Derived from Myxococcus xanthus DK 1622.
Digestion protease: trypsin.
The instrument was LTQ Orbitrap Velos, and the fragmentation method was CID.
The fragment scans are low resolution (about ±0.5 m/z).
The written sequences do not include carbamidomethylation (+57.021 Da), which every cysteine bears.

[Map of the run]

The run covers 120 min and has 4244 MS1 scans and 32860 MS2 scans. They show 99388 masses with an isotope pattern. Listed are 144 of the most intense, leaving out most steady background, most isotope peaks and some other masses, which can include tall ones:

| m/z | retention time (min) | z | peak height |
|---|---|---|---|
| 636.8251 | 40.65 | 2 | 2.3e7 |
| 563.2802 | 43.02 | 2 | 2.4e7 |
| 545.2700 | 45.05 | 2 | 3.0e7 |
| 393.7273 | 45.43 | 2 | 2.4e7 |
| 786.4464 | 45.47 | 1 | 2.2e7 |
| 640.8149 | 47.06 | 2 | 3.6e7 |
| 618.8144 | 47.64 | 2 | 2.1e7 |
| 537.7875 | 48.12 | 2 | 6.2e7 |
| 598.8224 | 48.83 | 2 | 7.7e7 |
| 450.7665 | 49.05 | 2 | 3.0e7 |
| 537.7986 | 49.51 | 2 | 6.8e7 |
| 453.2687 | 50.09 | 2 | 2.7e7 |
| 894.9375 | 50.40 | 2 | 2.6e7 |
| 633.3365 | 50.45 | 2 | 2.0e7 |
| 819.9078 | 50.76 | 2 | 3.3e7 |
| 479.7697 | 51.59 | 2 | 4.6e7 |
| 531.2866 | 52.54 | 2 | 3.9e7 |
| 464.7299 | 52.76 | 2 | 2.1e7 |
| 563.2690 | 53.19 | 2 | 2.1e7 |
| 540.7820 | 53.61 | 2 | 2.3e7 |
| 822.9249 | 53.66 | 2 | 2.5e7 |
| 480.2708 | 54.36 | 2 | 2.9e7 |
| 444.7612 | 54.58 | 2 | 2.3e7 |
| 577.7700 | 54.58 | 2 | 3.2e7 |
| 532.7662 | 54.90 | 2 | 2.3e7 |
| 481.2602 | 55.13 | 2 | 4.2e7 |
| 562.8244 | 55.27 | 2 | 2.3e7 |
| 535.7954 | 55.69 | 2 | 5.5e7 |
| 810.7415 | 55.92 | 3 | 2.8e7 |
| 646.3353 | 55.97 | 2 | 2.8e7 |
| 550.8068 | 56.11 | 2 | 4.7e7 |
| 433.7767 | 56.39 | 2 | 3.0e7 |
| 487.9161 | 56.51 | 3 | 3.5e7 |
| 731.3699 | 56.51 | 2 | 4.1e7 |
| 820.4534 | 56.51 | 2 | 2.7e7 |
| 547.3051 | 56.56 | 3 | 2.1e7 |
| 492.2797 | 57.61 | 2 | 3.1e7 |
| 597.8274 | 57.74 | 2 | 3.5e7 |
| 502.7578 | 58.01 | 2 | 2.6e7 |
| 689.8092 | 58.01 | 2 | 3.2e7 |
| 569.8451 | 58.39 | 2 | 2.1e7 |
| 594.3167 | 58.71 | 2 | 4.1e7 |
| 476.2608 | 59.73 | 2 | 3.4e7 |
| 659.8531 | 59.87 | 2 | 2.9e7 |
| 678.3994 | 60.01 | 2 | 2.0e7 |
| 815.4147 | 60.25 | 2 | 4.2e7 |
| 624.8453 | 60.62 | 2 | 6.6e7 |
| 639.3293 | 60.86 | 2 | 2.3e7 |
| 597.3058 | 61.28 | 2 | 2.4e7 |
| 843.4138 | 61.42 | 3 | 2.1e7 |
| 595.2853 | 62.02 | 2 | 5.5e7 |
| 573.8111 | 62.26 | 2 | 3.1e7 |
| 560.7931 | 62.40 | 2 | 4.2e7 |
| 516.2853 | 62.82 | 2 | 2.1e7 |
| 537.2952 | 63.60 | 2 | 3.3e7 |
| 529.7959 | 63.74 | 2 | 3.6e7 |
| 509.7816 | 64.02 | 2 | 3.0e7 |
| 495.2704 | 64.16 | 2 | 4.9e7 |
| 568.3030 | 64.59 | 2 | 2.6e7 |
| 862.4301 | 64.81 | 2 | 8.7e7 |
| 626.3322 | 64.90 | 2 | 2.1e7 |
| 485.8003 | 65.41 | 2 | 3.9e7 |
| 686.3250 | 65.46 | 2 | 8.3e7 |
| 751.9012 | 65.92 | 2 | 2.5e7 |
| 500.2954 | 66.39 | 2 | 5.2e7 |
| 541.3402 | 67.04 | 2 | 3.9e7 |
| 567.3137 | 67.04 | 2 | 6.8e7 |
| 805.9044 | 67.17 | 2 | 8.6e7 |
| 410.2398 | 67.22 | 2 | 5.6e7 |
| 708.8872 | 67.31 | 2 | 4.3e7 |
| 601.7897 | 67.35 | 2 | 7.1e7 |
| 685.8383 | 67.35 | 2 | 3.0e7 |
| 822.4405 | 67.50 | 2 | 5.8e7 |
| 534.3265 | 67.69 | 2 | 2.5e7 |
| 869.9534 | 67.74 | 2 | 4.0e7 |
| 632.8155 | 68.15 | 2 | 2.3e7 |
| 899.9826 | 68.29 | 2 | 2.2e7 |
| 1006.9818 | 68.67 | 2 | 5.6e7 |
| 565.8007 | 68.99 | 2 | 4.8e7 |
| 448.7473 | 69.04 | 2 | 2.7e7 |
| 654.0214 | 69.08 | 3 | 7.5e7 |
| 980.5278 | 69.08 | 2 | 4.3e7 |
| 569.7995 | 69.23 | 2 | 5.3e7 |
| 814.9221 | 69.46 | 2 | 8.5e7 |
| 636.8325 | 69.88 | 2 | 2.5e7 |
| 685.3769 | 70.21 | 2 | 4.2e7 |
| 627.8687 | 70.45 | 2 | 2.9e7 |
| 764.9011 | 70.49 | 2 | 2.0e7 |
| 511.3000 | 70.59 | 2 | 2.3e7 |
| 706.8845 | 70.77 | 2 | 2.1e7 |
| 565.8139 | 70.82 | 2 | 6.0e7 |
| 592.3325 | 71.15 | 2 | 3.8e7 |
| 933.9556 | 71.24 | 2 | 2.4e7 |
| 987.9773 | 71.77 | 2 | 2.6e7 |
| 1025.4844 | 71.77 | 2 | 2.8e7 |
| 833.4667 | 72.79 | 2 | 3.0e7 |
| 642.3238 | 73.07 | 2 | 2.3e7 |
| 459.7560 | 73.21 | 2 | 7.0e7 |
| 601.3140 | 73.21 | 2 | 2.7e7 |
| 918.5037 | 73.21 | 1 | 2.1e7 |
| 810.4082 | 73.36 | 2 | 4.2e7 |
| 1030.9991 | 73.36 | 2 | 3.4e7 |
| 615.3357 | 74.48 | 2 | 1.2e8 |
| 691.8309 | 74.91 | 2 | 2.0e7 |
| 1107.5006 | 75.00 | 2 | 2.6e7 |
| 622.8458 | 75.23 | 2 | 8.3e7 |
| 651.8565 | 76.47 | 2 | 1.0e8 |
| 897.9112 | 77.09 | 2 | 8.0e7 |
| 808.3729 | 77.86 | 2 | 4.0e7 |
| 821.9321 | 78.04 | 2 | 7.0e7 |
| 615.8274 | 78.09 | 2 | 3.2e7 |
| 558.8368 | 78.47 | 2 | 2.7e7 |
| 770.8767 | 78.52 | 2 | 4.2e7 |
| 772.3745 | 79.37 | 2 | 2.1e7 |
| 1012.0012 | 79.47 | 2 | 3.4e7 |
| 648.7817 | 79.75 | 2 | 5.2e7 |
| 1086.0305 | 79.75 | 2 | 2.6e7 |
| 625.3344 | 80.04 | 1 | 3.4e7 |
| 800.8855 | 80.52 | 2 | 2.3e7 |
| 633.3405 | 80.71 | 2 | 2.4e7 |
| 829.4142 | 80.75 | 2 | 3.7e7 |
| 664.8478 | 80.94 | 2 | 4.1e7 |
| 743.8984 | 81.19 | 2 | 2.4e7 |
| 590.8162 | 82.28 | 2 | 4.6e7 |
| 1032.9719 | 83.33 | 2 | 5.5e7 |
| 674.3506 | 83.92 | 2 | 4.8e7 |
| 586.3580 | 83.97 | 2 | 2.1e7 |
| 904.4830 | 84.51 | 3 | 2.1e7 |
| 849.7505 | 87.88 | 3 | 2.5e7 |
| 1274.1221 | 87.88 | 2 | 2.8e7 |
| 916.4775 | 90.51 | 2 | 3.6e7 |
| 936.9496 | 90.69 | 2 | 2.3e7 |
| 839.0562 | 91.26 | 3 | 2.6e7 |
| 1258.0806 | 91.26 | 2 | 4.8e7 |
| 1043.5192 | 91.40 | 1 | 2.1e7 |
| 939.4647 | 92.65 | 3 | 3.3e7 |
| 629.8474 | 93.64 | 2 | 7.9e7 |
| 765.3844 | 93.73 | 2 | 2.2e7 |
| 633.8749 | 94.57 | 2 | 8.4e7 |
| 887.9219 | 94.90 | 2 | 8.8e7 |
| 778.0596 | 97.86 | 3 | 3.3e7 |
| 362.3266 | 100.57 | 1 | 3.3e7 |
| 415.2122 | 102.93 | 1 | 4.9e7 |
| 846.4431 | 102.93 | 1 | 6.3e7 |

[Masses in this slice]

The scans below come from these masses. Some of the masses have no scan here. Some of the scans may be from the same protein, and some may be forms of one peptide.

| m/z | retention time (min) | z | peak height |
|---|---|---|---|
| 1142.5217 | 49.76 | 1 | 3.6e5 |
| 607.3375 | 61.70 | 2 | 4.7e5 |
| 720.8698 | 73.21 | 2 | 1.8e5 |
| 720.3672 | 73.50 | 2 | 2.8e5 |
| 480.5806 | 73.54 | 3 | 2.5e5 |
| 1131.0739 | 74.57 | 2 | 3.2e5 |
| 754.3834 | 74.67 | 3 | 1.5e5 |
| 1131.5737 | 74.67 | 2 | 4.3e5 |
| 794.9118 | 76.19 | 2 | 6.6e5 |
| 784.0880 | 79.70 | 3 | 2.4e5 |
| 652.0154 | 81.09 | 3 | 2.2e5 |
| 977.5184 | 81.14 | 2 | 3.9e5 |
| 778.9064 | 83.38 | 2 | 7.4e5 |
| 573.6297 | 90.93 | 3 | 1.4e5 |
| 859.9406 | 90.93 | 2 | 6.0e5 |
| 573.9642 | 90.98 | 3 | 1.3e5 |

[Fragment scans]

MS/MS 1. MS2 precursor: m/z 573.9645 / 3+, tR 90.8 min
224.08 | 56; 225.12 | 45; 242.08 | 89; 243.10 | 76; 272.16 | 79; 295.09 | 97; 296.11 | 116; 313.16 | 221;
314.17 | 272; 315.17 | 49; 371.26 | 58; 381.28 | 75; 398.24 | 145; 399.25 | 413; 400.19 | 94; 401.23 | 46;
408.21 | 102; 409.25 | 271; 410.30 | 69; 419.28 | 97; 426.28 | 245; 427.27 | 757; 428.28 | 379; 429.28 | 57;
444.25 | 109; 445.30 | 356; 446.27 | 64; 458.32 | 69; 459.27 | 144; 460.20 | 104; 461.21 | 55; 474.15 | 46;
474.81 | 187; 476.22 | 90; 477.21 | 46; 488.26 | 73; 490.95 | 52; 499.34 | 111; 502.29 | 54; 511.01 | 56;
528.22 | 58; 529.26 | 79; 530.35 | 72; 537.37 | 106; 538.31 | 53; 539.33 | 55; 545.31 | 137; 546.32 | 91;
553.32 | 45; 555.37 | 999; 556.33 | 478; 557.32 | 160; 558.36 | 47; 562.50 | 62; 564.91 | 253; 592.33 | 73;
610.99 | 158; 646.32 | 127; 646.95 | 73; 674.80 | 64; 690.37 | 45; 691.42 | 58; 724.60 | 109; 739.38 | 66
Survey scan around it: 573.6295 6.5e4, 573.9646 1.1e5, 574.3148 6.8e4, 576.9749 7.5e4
Possible sequences:
* YEADIFPALEAAGVPR as its M+1 isotope (prob. 0.80)
Ions assigned:
m/z 272.16: y2
m/z 371.26: y3
m/z 445.30: b8-H2O++
m/z 490.95: y10++
m/z 499.34: y5
m/z 592.33: b5
m/z 610.99: b11++
m/z 646.32: b12++
m/z 724.60: b14++
m/z 739.38: b6

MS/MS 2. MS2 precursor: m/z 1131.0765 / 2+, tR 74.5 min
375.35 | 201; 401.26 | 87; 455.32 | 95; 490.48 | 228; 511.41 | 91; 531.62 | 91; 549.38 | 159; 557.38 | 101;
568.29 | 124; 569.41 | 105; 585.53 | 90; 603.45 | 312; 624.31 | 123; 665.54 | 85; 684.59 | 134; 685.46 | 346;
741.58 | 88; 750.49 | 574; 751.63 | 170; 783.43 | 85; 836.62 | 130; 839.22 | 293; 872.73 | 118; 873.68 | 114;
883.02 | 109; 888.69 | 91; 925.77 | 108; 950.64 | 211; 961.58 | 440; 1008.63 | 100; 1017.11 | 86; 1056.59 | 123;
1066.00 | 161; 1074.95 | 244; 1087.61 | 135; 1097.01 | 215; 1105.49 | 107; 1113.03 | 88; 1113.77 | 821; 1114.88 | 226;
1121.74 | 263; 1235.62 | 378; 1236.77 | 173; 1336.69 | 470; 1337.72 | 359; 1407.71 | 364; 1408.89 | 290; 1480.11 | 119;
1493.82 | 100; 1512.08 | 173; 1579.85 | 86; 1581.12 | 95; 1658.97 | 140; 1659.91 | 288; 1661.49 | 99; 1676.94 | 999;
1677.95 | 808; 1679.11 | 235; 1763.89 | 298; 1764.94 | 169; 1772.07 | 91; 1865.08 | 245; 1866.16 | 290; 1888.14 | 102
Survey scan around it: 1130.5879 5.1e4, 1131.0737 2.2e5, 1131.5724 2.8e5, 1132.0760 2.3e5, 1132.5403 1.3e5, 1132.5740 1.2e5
Possible sequences:
* LPSVTSPTAATNGNTVFLDAER (prob. 0.99)
Ions assigned:
m/z 375.35: y3
m/z 490.48: y4
m/z 557.38: a6
m/z 585.53: b6
m/z 603.45: y5
m/z 750.49: y6
m/z 751.63: y6 isotope
m/z 783.43: b8
m/z 836.62: b9-H2O
m/z 839.22: y16++
m/z 925.77: b10
m/z 950.64: y8
m/z 1008.63: b11-H2O
m/z 1074.95: y21++
m/z 1121.74: y10
m/z 1235.62: y11
m/z 1236.77: y11 isotope
m/z 1336.69: y12
m/z 1337.72: y12 isotope
m/z 1407.71: y13
m/z 1408.89: y13 isotope
m/z 1493.82: b16-H2O
m/z 1512.08: b16
m/z 1579.85: y15
m/z 1658.97: b17
m/z 1659.91: y16-NH3
m/z 1676.94: y16
m/z 1677.95: y16 isotope
m/z 1763.89: y17
m/z 1764.94: y17 isotope
m/z 1772.07: b18
m/z 1865.08: y18
m/z 1866.16: y18 isotope

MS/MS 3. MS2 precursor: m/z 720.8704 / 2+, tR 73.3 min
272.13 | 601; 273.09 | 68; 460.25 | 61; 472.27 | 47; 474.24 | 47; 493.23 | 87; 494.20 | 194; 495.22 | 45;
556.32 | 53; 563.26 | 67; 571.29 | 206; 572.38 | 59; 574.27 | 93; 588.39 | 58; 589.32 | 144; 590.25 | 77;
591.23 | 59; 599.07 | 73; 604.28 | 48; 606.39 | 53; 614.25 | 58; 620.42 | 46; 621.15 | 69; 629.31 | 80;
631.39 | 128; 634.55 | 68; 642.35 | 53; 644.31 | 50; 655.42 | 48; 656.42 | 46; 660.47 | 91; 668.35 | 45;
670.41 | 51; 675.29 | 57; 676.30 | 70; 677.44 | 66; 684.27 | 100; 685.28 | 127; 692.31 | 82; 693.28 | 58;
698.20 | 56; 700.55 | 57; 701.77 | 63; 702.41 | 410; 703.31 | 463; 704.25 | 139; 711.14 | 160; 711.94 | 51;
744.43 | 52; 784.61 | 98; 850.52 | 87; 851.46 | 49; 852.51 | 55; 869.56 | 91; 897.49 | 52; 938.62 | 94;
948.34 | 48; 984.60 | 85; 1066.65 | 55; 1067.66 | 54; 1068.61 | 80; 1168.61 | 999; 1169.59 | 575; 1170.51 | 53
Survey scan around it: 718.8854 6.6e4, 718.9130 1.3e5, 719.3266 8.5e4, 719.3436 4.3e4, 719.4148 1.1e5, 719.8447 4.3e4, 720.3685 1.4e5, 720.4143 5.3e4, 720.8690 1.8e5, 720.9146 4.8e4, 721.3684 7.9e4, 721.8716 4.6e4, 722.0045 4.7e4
Possible sequences:
* GEGVLHFAELDPR as its M+1 isotope (prob. 0.55)
Ions assigned:
m/z 272.13: y2
m/z 493.23: y8++
m/z 629.31: y5
m/z 692.31: y12++
m/z 711.14: p-H2O++
m/z 984.60: y8
m/z 1168.61: b11
m/z 1169.59: b11 isotope

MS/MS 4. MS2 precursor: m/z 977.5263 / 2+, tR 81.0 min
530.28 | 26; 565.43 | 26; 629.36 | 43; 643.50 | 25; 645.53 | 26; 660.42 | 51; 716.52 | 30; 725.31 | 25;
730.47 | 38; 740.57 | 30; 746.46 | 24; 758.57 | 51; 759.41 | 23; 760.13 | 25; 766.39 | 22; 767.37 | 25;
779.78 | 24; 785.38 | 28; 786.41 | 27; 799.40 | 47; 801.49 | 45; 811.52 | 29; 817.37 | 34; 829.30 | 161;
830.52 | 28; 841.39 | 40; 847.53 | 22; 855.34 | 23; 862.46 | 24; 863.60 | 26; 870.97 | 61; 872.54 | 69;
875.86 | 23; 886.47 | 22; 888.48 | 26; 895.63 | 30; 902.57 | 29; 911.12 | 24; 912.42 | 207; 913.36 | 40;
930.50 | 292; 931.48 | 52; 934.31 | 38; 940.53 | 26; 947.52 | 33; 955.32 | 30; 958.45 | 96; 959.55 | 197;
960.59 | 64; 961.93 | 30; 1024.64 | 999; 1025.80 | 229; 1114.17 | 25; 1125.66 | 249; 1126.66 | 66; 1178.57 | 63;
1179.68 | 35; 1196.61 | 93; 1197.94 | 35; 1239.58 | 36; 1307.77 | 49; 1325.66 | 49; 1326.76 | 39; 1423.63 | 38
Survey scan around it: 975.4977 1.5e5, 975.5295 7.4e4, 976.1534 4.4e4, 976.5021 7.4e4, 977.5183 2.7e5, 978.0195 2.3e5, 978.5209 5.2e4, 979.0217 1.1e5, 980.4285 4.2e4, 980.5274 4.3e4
Possible sequences:
* LAMEALEATPPAVTVADVR (prob. 0.90)
Ions assigned:
m/z 629.36: b6
m/z 660.42: y6
m/z 730.47: a7
m/z 801.49: a8
m/z 811.52: b8-H2O
m/z 829.30: b8
m/z 830.52: y8
m/z 912.42: b9-H2O
m/z 913.36: b9-H2O isotope
m/z 930.50: b9
m/z 931.48: b9 isotope
m/z 1024.64: y10
m/z 1025.80: y10 isotope
m/z 1125.66: y11
m/z 1126.66: y11 isotope
m/z 1196.61: y12
m/z 1307.77: y13-H2O
m/z 1325.66: y13
m/z 1326.76: y13 isotope

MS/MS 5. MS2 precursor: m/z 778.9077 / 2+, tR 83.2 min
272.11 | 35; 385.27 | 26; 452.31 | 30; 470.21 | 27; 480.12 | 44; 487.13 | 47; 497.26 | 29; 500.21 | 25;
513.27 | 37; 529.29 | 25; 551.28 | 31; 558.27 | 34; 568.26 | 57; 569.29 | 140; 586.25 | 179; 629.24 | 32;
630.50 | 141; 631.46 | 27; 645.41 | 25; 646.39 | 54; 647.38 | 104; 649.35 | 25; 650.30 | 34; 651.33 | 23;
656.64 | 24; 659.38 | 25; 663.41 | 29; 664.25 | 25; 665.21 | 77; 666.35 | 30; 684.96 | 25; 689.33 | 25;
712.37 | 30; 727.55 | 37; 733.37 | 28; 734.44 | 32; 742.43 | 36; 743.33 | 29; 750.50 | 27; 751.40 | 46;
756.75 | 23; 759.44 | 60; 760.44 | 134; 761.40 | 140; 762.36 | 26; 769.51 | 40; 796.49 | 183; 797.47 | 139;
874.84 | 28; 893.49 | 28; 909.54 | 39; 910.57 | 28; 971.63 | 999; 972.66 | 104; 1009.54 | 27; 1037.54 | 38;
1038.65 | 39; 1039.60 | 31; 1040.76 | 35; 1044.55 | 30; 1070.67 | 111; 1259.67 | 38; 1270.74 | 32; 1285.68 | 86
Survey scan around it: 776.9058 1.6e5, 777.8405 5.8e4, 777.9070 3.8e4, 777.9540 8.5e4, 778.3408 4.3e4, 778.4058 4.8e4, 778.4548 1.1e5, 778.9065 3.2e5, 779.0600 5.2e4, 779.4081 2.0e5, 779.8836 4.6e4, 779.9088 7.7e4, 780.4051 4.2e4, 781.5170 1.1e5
Possible sequences:
* NGDAEVPFTLQIPR (prob. 0.99)
Ions assigned:
m/z 272.11: y2
m/z 385.27: y3
m/z 470.21: b5-NH3
m/z 487.13: b5
m/z 513.27: y4
m/z 558.27: a6
m/z 568.26: b6-H2O
m/z 569.29: b6-NH3
m/z 586.25: b6
m/z 665.21: b7-H2O
m/z 727.55: y6
m/z 971.63: y8
m/z 972.66: y8 isotope
m/z 1044.55: b10
m/z 1070.67: y9
m/z 1270.74: y11
m/z 1285.68: b12

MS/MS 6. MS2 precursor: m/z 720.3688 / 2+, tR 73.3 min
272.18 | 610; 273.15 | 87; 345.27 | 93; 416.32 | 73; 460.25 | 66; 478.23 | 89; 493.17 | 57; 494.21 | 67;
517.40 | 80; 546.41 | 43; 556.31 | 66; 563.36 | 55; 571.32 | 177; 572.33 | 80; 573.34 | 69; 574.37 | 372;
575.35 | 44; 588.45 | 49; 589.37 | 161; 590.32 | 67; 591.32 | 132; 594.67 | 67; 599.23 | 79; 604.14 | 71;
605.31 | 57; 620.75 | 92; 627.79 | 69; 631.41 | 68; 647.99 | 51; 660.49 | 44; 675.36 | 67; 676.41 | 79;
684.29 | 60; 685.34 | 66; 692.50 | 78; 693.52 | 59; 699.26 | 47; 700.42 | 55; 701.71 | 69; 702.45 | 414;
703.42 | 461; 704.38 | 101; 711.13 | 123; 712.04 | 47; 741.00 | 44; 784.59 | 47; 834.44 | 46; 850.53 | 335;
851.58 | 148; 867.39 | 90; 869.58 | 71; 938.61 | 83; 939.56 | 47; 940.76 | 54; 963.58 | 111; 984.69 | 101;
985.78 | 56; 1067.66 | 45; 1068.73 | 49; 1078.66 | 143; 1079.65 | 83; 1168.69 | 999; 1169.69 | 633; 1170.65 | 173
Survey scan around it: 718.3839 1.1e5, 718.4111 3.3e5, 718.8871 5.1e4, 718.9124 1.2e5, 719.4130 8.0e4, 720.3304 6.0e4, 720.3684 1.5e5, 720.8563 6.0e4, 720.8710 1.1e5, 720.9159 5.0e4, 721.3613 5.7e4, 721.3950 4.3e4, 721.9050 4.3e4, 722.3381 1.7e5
Possible sequences:
* GEGVLHFAELDPR (prob. 0.85)
Ions assigned:
m/z 272.18: y2
m/z 700.42: y6
m/z 984.69: y8
m/z 985.78: y8 isotope
m/z 1168.69: b11
m/z 1169.69: b11 isotope

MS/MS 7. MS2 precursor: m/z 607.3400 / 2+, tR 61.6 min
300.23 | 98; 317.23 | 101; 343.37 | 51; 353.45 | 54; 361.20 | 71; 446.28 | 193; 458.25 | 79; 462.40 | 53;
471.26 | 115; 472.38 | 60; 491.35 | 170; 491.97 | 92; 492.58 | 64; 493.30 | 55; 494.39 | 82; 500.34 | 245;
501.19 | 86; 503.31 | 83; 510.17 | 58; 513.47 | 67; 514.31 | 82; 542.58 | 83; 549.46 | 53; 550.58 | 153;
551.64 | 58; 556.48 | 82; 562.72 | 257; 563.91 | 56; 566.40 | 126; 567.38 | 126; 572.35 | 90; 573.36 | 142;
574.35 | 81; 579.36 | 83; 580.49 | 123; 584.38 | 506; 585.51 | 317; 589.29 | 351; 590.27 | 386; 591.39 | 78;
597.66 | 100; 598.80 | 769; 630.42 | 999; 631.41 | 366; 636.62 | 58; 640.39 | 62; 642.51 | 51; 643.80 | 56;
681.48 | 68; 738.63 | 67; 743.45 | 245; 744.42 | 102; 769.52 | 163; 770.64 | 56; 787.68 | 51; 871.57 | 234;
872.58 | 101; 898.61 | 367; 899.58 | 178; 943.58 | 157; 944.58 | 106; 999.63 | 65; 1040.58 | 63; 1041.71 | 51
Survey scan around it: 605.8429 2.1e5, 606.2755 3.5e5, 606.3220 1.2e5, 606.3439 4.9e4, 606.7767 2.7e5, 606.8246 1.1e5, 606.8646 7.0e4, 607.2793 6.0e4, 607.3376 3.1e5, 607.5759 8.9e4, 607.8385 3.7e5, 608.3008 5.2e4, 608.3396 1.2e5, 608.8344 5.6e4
Possible sequences:
* LTQQLPATWR (prob. 0.99)
Ions assigned:
m/z 361.20: y2
m/z 462.40: y3
m/z 471.26: b4
m/z 500.34: y8++
m/z 566.40: b5-H2O
m/z 567.38: b5-NH3
m/z 584.38: b5
m/z 598.80: p-H2O++
m/z 630.42: y5
m/z 631.41: y5 isotope
m/z 681.48: b6
m/z 743.45: y6
m/z 744.42: y6 isotope
m/z 871.57: y7
m/z 872.58: y7 isotope
m/z 999.63: y8

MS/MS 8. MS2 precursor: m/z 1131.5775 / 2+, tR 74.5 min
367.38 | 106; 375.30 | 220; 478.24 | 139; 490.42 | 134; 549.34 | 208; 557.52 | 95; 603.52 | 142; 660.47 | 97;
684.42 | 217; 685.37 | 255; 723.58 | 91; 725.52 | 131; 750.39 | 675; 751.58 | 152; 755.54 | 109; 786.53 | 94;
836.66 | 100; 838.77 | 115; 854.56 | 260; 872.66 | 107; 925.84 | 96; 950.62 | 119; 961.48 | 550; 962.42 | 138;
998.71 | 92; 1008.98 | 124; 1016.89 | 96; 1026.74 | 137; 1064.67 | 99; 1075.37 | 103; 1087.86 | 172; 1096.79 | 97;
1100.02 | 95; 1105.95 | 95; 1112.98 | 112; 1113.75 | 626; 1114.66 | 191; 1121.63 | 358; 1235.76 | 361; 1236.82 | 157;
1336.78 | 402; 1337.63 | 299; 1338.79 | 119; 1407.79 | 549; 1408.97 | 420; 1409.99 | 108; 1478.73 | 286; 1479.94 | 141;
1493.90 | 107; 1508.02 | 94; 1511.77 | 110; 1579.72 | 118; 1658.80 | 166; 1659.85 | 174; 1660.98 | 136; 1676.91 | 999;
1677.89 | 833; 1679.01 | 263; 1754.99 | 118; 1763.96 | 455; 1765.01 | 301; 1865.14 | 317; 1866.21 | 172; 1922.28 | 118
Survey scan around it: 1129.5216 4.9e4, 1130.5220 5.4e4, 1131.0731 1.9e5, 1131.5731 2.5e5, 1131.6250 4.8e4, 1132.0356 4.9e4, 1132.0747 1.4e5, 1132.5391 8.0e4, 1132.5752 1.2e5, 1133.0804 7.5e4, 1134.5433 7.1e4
Possible sequences:
* LPSVTSPTAATNGNTVFLDAER as its M+1 isotope (prob. 0.99)
Ions assigned:
m/z 375.30: y3
m/z 490.42: y4
m/z 603.52: y5
m/z 750.39: y6
m/z 751.58: y6 isotope
m/z 755.54: a8
m/z 836.66: b9-H2O
m/z 854.56: b9
m/z 950.62: y8
m/z 1064.67: y9
m/z 1121.63: y10
m/z 1235.76: y11
m/z 1236.82: y11 isotope
m/z 1336.78: y12
m/z 1337.63: y12 isotope
m/z 1407.79: y13
m/z 1408.97: y13 isotope
m/z 1478.73: y14
m/z 1493.90: b16-H2O
m/z 1511.77: b16
m/z 1579.72: y15
m/z 1676.91: y16
m/z 1677.89: y16 isotope
m/z 1754.99: b18-NH3
m/z 1763.96: y17
m/z 1765.01: y17 isotope
m/z 1865.14: y18
m/z 1866.21: y18 isotope

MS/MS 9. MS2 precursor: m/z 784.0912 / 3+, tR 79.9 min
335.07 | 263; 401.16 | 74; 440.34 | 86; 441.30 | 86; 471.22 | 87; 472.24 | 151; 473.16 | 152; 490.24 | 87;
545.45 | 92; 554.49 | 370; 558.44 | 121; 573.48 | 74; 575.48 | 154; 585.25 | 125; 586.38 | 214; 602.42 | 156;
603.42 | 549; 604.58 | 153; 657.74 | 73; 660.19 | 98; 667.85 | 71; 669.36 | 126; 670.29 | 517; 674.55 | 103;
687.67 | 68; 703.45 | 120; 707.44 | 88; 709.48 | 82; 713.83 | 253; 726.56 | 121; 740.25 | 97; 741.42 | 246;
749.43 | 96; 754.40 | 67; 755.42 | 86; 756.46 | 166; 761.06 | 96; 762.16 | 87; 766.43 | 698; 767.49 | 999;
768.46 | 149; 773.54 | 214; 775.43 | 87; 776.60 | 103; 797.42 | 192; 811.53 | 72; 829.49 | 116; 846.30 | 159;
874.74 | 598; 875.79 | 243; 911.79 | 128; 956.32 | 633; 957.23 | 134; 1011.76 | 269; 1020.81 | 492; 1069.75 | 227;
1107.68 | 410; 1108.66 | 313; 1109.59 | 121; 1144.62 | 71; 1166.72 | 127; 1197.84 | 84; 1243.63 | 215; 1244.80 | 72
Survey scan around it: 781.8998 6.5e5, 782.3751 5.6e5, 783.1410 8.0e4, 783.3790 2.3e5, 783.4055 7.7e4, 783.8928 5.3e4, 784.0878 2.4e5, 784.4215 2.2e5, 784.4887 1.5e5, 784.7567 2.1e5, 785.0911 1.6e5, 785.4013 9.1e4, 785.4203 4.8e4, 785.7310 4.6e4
Possible sequences:
* VLVQYGLGDAQVPNVATELHAR (prob. 0.99)
Ions assigned:
m/z 440.34: b4
m/z 554.49: y10++
m/z 586.38: b5-NH3
m/z 603.42: b5
m/z 604.58: b5 isotope
m/z 667.85: y12++
m/z 703.45: y13++
m/z 726.56: y6
m/z 755.42: b7-H2O
m/z 756.46: b7-NH3
m/z 761.06: y14++
m/z 773.54: b7
m/z 797.42: y7
m/z 846.30: y16++
m/z 874.74: y17++
m/z 956.32: y18++
m/z 1069.75: y20++
m/z 1107.68: y10
m/z 1108.66: y10 isotope
m/z 1144.62: b11

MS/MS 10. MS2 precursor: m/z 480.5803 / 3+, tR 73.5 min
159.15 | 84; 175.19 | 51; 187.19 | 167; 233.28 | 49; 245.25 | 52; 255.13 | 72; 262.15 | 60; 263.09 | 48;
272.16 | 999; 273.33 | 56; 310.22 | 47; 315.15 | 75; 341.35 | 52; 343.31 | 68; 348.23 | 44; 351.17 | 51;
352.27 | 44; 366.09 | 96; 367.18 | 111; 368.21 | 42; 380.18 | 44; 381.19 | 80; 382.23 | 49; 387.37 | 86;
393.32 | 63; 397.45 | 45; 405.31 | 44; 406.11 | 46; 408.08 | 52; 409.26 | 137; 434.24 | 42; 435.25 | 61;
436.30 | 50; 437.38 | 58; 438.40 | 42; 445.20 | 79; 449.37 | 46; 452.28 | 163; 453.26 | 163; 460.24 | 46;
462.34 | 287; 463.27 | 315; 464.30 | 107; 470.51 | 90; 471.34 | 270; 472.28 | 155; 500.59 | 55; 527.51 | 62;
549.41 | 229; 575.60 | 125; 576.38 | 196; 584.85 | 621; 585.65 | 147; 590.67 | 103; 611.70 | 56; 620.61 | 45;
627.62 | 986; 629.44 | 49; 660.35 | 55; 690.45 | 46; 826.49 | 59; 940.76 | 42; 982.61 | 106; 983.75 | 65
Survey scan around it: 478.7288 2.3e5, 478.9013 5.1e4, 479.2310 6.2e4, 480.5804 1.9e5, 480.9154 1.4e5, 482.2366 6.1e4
Possible sequences:
* GEGVLHFAELDPR (prob. 0.99)
Ions assigned:
m/z 159.15: a2
m/z 175.19: y1
m/z 187.19: b2
m/z 272.16: y2
m/z 343.31: b4
m/z 387.37: y3
m/z 527.51: b10++
m/z 549.41: y9++
m/z 584.85: b11++
m/z 627.62: y11++
m/z 629.44: y5

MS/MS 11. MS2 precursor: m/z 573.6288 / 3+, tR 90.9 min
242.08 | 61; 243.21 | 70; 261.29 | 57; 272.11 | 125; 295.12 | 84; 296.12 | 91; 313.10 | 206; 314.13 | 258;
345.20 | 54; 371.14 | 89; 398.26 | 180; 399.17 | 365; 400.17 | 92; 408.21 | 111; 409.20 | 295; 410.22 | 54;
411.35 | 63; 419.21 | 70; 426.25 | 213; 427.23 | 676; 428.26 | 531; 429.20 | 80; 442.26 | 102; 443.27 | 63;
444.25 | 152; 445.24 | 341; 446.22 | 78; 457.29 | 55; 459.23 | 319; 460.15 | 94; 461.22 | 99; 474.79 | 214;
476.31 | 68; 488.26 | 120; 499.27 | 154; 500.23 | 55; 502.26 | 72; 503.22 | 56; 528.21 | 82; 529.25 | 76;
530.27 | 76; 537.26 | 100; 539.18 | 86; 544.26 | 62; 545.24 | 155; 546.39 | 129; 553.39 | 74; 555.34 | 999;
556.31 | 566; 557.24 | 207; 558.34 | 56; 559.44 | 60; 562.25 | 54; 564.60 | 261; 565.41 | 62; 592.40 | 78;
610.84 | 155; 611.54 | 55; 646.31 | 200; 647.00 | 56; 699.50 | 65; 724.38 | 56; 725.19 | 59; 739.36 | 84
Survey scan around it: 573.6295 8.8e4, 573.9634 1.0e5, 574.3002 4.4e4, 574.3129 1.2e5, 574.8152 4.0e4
Possible sequences:
* YEADIFPALEAAGVPR (prob. 0.99)
Ions assigned:
m/z 272.11: y2
m/z 371.14: y3
m/z 442.26: y9++
m/z 445.24: b8-H2O++
m/z 461.22: b4-H2O
m/z 499.27: y5
m/z 500.23: y5 isotope
m/z 564.60: y11++
m/z 592.40: b5
m/z 610.84: b11++
m/z 646.31: b12++
m/z 699.50: y7
m/z 739.36: b6

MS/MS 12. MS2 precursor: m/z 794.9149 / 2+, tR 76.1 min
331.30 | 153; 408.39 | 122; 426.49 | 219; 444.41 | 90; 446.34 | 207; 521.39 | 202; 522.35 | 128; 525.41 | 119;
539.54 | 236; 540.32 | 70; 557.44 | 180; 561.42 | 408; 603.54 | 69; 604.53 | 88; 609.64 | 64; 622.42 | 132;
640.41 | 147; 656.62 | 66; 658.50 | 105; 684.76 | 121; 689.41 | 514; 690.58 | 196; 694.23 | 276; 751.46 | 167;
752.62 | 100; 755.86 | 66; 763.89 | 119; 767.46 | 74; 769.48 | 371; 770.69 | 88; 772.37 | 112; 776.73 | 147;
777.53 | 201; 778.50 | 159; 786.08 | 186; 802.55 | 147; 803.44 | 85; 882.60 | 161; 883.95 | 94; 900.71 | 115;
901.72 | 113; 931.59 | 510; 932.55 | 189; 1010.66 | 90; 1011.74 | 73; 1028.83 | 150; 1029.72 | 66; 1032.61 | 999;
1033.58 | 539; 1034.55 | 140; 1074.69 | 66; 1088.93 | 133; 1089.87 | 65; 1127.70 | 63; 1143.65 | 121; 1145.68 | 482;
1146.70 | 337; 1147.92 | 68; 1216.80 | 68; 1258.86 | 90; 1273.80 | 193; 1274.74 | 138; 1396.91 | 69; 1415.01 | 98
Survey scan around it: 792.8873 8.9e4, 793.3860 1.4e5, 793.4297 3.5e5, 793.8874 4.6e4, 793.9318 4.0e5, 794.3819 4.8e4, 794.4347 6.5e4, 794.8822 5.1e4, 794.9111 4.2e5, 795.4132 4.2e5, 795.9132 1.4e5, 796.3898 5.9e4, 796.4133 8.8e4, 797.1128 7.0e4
Possible sequences:
* TTLGALTELQDDGVR (prob. 0.99)
Ions assigned:
m/z 331.30: y3
m/z 444.41: b5
m/z 446.34: y4
m/z 557.44: b6
m/z 561.42: y5
m/z 640.41: b7-H2O
m/z 658.50: b7
m/z 689.41: y6
m/z 690.58: y6 isotope
m/z 694.23: y13++
m/z 769.48: b8-H2O
m/z 786.08: p-H2O++
m/z 802.55: y7
m/z 803.44: y7 isotope
m/z 882.60: b9-H2O
m/z 900.71: b9
m/z 931.59: y8
m/z 932.55: y8 isotope
m/z 1010.66: b10-H2O
m/z 1032.61: y9
m/z 1033.58: y9 isotope
m/z 1127.70: y10-H2O
m/z 1143.65: b11
m/z 1145.68: y10
m/z 1146.70: y10 isotope
m/z 1216.80: y11
m/z 1258.86: b12
m/z 1273.80: y12
m/z 1274.74: y12 isotope
m/z 1396.91: b14-H2O

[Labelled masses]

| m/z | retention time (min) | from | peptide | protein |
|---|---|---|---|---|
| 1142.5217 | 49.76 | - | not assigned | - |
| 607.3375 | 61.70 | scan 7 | LTQQLPATWR | Lipoprotein (Q1CYL8) |
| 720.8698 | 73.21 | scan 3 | GEGVLHFAELDPR as its M+1 isotope (uncertain) | Lipoprotein (Q1CYL8), if the peptide is right |
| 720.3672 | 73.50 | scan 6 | GEGVLHFAELDPR | Lipoprotein (Q1CYL8) |
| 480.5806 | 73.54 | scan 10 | GEGVLHFAELDPR | Lipoprotein (Q1CYL8) |
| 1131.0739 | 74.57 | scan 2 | LPSVTSPTAATNGNTVFLDAER | Lipoprotein (Q1CYL8) |
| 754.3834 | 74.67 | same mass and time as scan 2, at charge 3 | LPSVTSPTAATNGNTVFLDAER | Lipoprotein (Q1CYL8) |
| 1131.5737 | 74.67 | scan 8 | LPSVTSPTAATNGNTVFLDAER as its M+1 isotope | Lipoprotein (Q1CYL8) |
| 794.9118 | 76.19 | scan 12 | TTLGALTELQDDGVR | Lipoprotein (Q1CYL8) |
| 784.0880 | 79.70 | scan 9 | VLVQYGLGDAQVPNVATELHAR | Lipoprotein (Q1CYL8) |
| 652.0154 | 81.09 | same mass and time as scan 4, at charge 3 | LAMEALEATPPAVTVADVR | Lipoprotein (Q1CYL8) |
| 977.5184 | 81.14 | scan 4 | LAMEALEATPPAVTVADVR | Lipoprotein (Q1CYL8) |
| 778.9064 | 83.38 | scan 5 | NGDAEVPFTLQIPR | Lipoprotein (Q1CYL8) |
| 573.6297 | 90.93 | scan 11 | YEADIFPALEAAGVPR | Lipoprotein (Q1CYL8) |
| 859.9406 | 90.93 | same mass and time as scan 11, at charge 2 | YEADIFPALEAAGVPR | Lipoprotein (Q1CYL8) |
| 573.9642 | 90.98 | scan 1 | YEADIFPALEAAGVPR as its M+1 isotope (uncertain) | Lipoprotein (Q1CYL8), if the peptide is right |

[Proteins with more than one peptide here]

- Scans 2, 4, 5, 6, 7, 8, 9, 10, 11 and 12: 8 peptides of Lipoprotein (MXAN_6381, Q1CYL8). These scans cover residues 146-180, 245-260, 287-305, 346-359, 451-465, 570-591 and 595-604 of its 681 residues. Scans 1 and 3 may belong here too.